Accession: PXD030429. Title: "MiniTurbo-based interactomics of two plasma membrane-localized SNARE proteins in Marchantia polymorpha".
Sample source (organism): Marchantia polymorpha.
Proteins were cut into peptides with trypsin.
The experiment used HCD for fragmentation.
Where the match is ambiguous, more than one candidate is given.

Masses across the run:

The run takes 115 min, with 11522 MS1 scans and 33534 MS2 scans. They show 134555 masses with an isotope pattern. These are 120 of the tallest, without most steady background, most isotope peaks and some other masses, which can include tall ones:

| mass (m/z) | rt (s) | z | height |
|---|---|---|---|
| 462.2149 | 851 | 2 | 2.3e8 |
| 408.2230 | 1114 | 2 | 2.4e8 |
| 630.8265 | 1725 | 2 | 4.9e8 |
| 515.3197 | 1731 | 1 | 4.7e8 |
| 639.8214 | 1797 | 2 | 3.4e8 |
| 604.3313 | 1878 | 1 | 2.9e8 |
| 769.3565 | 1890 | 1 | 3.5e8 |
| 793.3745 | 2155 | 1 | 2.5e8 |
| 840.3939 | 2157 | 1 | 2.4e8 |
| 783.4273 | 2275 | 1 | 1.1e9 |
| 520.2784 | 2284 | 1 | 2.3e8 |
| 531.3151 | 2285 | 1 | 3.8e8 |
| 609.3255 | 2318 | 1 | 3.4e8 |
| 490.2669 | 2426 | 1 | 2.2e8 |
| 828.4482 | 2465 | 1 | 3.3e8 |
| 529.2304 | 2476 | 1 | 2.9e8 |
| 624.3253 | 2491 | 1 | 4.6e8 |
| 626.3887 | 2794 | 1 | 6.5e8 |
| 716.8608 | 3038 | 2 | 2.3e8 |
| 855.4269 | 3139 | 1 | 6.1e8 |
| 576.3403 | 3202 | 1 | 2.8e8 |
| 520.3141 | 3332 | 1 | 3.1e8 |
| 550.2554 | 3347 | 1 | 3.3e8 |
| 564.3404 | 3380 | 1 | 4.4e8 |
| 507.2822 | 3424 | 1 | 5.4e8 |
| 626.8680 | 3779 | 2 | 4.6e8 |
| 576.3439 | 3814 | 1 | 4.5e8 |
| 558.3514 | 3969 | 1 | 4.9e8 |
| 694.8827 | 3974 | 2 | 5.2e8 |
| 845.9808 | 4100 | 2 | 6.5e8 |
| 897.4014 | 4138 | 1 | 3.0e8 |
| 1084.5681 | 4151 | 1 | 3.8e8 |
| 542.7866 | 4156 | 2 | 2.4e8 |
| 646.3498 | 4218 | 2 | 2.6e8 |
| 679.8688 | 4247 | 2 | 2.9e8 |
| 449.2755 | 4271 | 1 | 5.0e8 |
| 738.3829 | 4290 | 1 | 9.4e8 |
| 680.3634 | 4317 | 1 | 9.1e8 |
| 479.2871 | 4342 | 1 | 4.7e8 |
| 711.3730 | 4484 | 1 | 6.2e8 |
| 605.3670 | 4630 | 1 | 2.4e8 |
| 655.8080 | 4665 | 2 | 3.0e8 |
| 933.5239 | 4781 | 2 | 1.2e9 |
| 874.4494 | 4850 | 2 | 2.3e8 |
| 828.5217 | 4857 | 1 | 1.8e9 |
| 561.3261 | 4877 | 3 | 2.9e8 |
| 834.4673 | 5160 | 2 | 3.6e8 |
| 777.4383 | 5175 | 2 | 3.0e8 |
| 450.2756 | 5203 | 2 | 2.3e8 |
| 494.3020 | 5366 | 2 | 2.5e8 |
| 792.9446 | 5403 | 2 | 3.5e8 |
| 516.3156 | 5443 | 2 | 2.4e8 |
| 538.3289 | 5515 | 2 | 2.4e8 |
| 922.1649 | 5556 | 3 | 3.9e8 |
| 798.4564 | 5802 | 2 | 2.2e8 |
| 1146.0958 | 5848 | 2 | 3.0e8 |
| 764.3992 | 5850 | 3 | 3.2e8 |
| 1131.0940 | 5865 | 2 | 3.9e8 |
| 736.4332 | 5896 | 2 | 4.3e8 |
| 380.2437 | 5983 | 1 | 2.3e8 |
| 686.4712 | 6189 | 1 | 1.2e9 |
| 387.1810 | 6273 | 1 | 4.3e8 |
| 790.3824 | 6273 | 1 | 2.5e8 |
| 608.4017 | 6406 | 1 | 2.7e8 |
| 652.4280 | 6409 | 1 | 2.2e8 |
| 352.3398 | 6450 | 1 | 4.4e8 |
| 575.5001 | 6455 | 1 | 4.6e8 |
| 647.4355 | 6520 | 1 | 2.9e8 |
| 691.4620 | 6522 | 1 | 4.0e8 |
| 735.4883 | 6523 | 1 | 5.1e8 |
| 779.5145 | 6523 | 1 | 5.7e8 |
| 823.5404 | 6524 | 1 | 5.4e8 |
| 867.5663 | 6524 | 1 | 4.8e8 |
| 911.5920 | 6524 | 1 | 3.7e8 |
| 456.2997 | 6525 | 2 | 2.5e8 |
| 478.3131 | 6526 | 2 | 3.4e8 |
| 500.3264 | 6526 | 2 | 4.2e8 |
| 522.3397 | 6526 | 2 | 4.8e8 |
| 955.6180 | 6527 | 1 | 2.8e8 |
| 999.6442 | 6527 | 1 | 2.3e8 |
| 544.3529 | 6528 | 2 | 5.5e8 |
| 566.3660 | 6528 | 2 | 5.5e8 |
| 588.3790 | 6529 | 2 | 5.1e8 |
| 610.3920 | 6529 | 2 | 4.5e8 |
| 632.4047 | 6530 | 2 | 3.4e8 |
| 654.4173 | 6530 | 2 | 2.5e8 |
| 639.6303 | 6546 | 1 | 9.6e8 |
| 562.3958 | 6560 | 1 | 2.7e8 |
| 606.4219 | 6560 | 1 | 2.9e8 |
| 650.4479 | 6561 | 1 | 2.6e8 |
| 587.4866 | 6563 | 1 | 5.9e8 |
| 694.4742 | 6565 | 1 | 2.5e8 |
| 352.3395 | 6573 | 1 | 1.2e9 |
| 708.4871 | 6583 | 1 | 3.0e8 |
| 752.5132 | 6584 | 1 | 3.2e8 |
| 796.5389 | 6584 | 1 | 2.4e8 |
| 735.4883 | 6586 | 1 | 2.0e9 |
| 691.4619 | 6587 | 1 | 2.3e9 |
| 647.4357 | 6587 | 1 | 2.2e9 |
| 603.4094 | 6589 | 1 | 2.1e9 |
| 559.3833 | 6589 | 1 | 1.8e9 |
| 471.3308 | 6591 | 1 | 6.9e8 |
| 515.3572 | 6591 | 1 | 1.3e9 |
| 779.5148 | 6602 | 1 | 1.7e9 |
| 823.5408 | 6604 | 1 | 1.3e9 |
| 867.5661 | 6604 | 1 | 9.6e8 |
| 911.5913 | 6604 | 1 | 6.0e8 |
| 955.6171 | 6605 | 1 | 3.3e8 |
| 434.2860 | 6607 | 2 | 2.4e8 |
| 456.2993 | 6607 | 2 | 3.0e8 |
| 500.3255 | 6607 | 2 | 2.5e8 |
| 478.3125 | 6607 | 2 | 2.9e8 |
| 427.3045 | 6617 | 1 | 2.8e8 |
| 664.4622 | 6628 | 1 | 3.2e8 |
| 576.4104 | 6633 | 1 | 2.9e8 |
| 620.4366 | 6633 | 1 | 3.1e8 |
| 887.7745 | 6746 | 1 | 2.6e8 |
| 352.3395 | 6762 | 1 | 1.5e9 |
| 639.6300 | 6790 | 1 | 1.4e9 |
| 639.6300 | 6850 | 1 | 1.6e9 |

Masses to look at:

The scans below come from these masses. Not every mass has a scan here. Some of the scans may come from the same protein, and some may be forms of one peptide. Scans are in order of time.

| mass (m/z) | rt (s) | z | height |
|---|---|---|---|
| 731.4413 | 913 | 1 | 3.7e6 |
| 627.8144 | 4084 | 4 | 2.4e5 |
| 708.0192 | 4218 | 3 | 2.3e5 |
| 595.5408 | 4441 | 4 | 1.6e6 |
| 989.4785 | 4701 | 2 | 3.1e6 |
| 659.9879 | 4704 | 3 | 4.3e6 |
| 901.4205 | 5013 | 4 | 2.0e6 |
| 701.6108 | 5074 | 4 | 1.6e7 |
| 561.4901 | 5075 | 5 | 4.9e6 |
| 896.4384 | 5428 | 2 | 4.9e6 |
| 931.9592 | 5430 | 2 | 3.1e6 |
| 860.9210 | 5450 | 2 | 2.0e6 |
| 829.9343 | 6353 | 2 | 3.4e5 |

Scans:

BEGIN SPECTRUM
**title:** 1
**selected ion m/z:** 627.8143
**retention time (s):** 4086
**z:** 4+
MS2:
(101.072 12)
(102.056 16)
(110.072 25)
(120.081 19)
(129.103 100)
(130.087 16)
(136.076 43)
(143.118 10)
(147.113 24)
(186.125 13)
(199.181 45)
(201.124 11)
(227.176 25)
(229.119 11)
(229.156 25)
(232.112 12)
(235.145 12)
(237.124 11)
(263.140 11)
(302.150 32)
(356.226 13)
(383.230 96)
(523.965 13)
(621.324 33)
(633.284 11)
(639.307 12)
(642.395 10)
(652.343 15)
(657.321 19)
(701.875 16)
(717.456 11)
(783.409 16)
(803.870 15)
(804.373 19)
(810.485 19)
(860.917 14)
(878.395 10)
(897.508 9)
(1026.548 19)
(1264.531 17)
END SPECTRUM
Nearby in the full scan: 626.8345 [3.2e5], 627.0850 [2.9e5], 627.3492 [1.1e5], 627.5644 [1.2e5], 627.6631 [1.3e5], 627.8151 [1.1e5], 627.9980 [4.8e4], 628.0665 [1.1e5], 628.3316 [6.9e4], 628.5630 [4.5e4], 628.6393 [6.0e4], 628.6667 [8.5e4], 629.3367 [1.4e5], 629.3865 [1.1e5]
Proposed peptides:
* ESGKSSVLLDVKPWDDETDMKK with an M+1 precursor	possible, 60%
* something else	possible, 40%
Protein: Translation elongation factor EF1B beta/delta subunit guanine nucleotide exchange domain-containing protein (MARPO_0064s0033, A0A2R6WR75), if the peptide is right
Ions assigned: 147.113 y1 | 1264.531 y10 | 803.870 y13^2 | 129.103 y1-18 | 130.087 y1-17 | 657.321 b7-18 | 102.056 a1 | 804.373 y13^2 13C

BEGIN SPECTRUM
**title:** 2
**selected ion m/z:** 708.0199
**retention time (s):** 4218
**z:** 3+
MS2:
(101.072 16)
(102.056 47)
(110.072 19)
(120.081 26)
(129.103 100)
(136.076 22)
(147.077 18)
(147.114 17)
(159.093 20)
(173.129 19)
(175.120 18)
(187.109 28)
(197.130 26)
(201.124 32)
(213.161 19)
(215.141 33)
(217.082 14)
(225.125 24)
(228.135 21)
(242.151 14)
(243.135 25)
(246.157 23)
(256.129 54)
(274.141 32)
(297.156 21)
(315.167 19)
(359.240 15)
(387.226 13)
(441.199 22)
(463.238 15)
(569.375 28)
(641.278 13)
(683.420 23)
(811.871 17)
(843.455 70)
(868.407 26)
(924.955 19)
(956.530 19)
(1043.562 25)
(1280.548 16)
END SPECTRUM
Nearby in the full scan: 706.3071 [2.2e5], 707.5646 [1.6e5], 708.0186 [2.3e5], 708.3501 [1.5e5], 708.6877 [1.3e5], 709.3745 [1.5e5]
Proposed peptides:
* SSVLLDVKPWDDETDM[+15.9949]KK	probable, 90%
Protein: Translation elongation factor EF1B beta/delta subunit guanine nucleotide exchange domain-containing protein (MARPO_0064s0033, A0A2R6WR75)
Ions assigned: 147.114 y1 | 1280.548 y10 | 811.871 y13^2 | 868.407 y14^2 | 924.955 y15^2 | 274.141 b3 | 387.226 b4 | 129.103 y1-18 | 256.129 b3-18 | 147.077 a2 | 102.056 E immonium | 159.093 W immonium
Probably mixed in: ELESIC[+57.0215]NPIIAR [z=2] - 175.120 y1 | 243.135 b2 | 246.157 y2 | 359.240 y3 | 569.375 y5 | 683.420 y6 | 843.455 y7 | 956.530 y8 | 1043.562 y9

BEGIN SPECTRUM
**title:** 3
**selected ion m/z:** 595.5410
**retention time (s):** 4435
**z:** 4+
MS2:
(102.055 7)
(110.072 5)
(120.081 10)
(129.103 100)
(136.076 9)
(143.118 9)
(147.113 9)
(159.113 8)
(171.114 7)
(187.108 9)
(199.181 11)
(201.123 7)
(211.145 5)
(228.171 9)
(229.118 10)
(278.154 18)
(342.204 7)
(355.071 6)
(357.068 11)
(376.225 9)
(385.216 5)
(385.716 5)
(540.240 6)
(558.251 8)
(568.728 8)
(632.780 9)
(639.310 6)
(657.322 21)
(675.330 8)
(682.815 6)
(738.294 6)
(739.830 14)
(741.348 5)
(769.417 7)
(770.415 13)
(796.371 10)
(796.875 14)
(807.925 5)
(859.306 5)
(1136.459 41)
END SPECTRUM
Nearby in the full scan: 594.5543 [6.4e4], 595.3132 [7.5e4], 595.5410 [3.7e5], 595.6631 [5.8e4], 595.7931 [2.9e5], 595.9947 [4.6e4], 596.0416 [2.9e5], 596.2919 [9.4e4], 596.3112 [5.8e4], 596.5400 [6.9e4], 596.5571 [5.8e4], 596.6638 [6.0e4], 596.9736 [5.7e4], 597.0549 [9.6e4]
Proposed peptides:
* ESGKSSVLLDVKPWDDETDMK	probable, 90%
Protein: Translation elongation factor EF1B beta/delta subunit guanine nucleotide exchange domain-containing protein (MARPO_0064s0033, A0A2R6WR75)
Ions assigned: 147.113 y1 | 278.154 y2 | 738.294 y6 | 1136.459 y9 | 568.728 y9^2 | 632.780 y10^2 | 739.830 y12^2 | 796.371 y13^2 | 675.330 b7 | 129.103 y1-18 | 558.251 b6-18 | 657.322 b7-18 | 102.055 a1 | 342.204 int. LLD | 796.875 y13^2 13C

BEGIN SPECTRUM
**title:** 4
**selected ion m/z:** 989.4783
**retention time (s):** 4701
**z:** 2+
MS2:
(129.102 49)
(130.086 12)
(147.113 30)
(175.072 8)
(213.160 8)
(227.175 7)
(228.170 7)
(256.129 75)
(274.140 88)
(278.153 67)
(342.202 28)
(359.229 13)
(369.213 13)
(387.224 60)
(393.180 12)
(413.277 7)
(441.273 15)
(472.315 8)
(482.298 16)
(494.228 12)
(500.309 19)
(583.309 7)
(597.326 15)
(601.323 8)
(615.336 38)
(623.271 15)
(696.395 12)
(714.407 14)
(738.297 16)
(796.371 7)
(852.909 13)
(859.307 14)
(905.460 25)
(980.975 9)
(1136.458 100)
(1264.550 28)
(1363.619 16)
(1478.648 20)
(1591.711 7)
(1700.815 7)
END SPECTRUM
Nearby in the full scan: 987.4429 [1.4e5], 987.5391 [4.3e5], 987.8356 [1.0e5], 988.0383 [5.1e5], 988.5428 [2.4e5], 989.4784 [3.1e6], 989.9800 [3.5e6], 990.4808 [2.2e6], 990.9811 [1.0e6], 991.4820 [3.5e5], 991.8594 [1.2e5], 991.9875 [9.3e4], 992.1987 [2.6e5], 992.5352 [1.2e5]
Against scan 3, this peptide measures about 401.19 Da lighter. Recurring here: that scan's y1, y2, y6, y9 and y13^2. Moved by the same mass: that scan's b7 to 274.140 (b3 here).
Proposed peptides:
* SSVLLDVKPWDDETDMK	confident, 99%
Protein: Translation elongation factor EF1B beta/delta subunit guanine nucleotide exchange domain-containing protein (MARPO_0064s0033, A0A2R6WR75)
Ions assigned: 147.113 y1 | 278.153 y2 | 393.180 y3 | 494.228 y4 | 623.271 y5 | 738.297 y6 | 1136.458 y9 | 1264.550 y10 | 1363.619 y11 | 1478.648 y12 | 796.371 y13^2 | 852.909 y14^2 | 175.072 b2 | 274.140 b3 | 387.224 b4 | 500.309 b5 | 615.336 b6 | 714.407 b7 | 1700.815 b15 | 129.102 y1-18 | 130.086 y1-17 | 256.129 b3-18 | 369.213 b4-18 | 482.298 b5-18 | 597.326 b6-18 | 696.395 b7-18 | 359.229 a4 | 472.315 a5 | 213.160 int. VL | 227.175 int. LL | 228.170 int. VK | 342.202 int. LLD | 413.277 int. SVLL | 441.273 int. VLLD

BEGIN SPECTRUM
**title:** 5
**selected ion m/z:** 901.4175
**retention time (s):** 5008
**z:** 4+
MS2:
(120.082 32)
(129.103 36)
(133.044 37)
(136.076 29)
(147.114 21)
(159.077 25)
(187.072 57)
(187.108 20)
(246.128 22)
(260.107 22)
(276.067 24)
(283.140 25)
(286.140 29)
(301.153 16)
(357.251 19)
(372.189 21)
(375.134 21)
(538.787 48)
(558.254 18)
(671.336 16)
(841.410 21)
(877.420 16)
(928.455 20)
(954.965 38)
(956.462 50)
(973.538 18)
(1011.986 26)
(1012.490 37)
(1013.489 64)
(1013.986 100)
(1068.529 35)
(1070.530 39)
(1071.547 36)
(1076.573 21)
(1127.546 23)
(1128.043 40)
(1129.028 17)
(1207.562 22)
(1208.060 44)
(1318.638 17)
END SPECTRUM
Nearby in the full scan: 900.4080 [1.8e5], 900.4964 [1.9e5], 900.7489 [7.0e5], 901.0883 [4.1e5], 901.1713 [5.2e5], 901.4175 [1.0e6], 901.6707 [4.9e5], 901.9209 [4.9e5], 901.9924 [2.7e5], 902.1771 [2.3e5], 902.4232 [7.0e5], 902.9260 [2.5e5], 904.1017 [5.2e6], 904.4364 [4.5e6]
Proposed peptides: no confident match

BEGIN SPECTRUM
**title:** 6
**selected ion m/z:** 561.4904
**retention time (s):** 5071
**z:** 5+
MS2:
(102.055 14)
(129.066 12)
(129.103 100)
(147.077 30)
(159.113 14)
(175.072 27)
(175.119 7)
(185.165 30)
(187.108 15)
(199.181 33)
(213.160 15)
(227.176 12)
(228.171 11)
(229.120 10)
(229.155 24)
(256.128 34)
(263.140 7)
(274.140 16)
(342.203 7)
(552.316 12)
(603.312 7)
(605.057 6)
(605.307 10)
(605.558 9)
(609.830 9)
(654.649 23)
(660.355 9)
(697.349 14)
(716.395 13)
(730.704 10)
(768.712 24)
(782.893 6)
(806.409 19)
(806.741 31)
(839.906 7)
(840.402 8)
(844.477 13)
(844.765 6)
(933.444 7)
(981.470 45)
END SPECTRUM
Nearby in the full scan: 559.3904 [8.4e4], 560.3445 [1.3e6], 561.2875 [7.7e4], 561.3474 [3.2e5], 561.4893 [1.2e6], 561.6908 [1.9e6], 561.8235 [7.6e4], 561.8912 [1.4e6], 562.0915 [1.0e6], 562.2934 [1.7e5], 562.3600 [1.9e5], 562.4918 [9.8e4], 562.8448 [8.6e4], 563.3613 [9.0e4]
Proposed peptides:
* SSVLLDVKPWDDETDMKKLEEAVR	confident, 99%
Protein: Translation elongation factor EF1B beta/delta subunit guanine nucleotide exchange domain-containing protein (MARPO_0064s0033, A0A2R6WR75)
Ions assigned: 175.119 y1 | 603.312 y5 | 716.395 y6 | 552.316 y9^2 | 609.830 y10^2 | 660.355 y11^2 | 839.906 y14^2 | 981.470 y16^2 | 654.649 y16^3 | 697.349 y17^3 | 768.712 y19^3 | 806.409 y20^3 | 175.072 b2 | 274.140 b3 | 256.128 b3-18 | 147.077 a2 | 159.113 int. SV-28 | 185.165 int. VL-28 | 187.108 int. SV | 199.181 int. LL-28 | 213.160 int. VL | 227.176 int. LL | 228.171 int. VK | 229.120 int. LD | 342.203 int. LLD | 102.055 E immonium | 806.741 y20^3 13C | 840.402 y14^2 13C

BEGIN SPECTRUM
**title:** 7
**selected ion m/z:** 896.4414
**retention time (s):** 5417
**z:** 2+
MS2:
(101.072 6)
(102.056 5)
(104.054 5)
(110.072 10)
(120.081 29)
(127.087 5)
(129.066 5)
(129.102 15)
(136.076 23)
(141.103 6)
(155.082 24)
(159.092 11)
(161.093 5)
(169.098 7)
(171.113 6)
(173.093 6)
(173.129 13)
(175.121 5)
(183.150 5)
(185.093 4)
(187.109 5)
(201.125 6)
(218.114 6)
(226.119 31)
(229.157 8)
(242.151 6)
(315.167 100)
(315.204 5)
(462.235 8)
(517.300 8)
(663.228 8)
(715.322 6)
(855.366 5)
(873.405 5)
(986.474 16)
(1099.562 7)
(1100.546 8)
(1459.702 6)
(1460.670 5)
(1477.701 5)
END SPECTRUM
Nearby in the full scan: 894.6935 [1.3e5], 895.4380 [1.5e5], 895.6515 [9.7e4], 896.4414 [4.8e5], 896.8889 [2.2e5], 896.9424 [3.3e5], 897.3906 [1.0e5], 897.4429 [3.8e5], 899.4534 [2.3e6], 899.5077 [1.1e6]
Proposed peptides:
* WYDHISALLGSSFPGAA	confident, 99%
Protein: Translation elongation factor EF1B beta/delta subunit guanine nucleotide exchange domain-containing protein (MARPO_0064s0033, A0A2R6WR75)
Ions assigned: 161.093 y2 | 218.114 y3 | 315.167 y4 | 462.235 y5 | 715.322 b5 | 986.474 b8 | 1099.562 b9 | 1477.701 b13 | 1459.702 b13-18 | 101.072 int. GA-28 | 127.087 int. PG-28 | 129.066 int. GA | 155.082 int. PG | 171.113 int. LG | 173.129 int. IS-28 | 201.125 int. IS | 226.119 int. PGA | 110.072 H immonium | 120.081 F immonium | 136.076 Y immonium | 159.092 W immonium

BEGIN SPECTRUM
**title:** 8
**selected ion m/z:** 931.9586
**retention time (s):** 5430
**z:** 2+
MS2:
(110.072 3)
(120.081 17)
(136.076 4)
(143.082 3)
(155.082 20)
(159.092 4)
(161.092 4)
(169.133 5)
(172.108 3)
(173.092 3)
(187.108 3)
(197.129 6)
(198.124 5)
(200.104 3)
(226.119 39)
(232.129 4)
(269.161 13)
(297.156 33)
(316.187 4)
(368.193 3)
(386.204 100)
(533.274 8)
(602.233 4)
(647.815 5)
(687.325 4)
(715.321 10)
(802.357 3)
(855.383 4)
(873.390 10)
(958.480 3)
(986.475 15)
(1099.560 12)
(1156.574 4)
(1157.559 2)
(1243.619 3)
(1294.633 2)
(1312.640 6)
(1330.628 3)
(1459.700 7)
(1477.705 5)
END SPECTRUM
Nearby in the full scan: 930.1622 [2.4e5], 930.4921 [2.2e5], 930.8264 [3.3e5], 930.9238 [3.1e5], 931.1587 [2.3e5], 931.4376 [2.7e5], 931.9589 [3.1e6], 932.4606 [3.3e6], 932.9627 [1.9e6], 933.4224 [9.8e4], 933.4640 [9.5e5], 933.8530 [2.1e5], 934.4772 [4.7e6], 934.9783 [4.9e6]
Compared with scan 7, the neutral mass is about 71.03 Da heavier. Shared peaks include scan 7's b5, b8, b9, b13 and y2. Shifted by that mass: scan 7's y4 to 386.204 (y5 here), y5 to 533.274 (y6 here).
Proposed peptides:
* WYDHISALLGSSFPGAAA	confident, 99%
Protein: Translation elongation factor EF1B beta/delta subunit guanine nucleotide exchange domain-containing protein (MARPO_0064s0033, A0A2R6WR75)
Ions assigned: 161.092 y2 | 232.129 y3 | 386.204 y5 | 533.274 y6 | 602.233 b4 | 715.321 b5 | 802.357 b6 | 873.390 b7 | 986.475 b8 | 1099.560 b9 | 1156.574 b10 | 1243.619 b11 | 1330.628 b12 | 1477.705 b13 | 143.082 y2-18 | 855.383 b7-18 | 1312.640 b12-18 | 1459.700 b13-18 | 687.325 a5 | 958.480 a8 | 155.082 int. PG | 200.104 int. GAA | 226.119 int. PGA | 297.156 int. PGAA | 110.072 H immonium | 120.081 F immonium | 136.076 Y immonium | 159.092 W immonium

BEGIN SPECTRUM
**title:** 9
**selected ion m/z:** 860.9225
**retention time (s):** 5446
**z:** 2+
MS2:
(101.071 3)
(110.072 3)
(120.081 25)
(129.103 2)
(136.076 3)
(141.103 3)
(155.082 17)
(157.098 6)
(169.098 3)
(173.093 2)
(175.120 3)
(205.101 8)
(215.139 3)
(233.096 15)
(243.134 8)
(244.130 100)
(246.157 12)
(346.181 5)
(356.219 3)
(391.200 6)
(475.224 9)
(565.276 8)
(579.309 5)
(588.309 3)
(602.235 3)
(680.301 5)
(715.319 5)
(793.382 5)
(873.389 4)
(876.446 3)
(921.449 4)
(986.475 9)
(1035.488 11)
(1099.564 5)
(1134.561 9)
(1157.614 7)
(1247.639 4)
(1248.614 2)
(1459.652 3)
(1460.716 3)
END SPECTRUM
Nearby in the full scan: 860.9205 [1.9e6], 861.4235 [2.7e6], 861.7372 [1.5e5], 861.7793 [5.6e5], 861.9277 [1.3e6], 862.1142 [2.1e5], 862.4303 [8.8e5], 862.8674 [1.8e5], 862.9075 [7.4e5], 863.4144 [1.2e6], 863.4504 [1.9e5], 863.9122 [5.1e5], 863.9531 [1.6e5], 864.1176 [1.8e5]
Relative to scan 7, this peptide measures about 71.04 Da lighter. Recurring here: scan 7's b5, b8 and b9. Shifted by that mass: that scan's y4 to 244.130 (y3 here), y5 to 391.200 (y4 here).
Proposed peptides:
* WYDHISALLGSSFPGA	probable, 90%
Protein: Translation elongation factor EF1B beta/delta subunit guanine nucleotide exchange domain-containing protein (MARPO_0064s0033, A0A2R6WR75)
Ions assigned: 244.130 y3 | 391.200 y4 | 602.235 b4 | 715.319 b5 | 873.389 b7 | 986.475 b8 | 1099.564 b9 | 155.082 int. PG | 110.072 H immonium | 120.081 F immonium | 136.076 Y immonium

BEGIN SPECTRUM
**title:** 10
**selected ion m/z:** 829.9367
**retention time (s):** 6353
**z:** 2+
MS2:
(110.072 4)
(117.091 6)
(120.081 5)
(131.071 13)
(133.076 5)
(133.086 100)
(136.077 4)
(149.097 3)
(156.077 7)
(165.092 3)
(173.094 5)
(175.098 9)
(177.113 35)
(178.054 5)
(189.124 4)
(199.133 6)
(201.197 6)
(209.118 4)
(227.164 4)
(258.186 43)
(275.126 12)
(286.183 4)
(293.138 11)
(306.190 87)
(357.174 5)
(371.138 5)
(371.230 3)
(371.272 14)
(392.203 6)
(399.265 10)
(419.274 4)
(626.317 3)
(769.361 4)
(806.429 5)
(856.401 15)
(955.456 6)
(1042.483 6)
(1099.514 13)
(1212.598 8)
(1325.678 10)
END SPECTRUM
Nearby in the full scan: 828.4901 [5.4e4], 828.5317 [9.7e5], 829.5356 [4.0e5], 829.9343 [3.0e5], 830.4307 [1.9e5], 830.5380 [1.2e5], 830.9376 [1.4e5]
Proposed peptides: unknown

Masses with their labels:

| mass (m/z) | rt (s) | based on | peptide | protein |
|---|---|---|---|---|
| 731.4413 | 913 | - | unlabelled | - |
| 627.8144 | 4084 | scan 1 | ESGKSSVLLDVKPWDDETDMKK with an M+1 precursor (uncertain) | Translation elongation factor EF1B beta/delta subunit guanine nucleotide exchange domain-containing protein (A0A2R6WR75), if the peptide is right |
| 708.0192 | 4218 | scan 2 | SSVLLDVKPWDDETDM[+15.9949]KK | Translation elongation factor EF1B beta/delta subunit guanine nucleotide exchange domain-containing protein (A0A2R6WR75) |
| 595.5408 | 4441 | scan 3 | ESGKSSVLLDVKPWDDETDMK | Translation elongation factor EF1B beta/delta subunit guanine nucleotide exchange domain-containing protein (A0A2R6WR75) |
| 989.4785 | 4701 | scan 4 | SSVLLDVKPWDDETDMK | Translation elongation factor EF1B beta/delta subunit guanine nucleotide exchange domain-containing protein (A0A2R6WR75) |
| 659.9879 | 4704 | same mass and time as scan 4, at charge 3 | SSVLLDVKPWDDETDMK | Translation elongation factor EF1B beta/delta subunit guanine nucleotide exchange domain-containing protein (A0A2R6WR75) |
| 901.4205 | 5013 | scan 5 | unlabelled | - |
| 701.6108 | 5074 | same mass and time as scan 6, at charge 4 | SSVLLDVKPWDDETDMKKLEEAVR | Translation elongation factor EF1B beta/delta subunit guanine nucleotide exchange domain-containing protein (A0A2R6WR75) |
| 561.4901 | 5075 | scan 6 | SSVLLDVKPWDDETDMKKLEEAVR | Translation elongation factor EF1B beta/delta subunit guanine nucleotide exchange domain-containing protein (A0A2R6WR75) |
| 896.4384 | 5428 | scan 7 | WYDHISALLGSSFPGAA | Translation elongation factor EF1B beta/delta subunit guanine nucleotide exchange domain-containing protein (A0A2R6WR75) |
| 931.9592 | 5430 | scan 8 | WYDHISALLGSSFPGAAA | Translation elongation factor EF1B beta/delta subunit guanine nucleotide exchange domain-containing protein (A0A2R6WR75) |
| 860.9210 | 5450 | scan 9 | WYDHISALLGSSFPGA | Translation elongation factor EF1B beta/delta subunit guanine nucleotide exchange domain-containing protein (A0A2R6WR75) |
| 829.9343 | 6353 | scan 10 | unlabelled | - |

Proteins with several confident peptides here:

- Scans 2, 3, 4, 6, 7, 8 and 9: 7 peptides of Translation elongation factor EF1B beta/delta subunit guanine nucleotide exchange domain-containing protein (MARPO_0064s0033, A0A2R6WR75). These scans cover residues 57-74 and 152-179 of its 244 residues. Scan 1 may belong here too.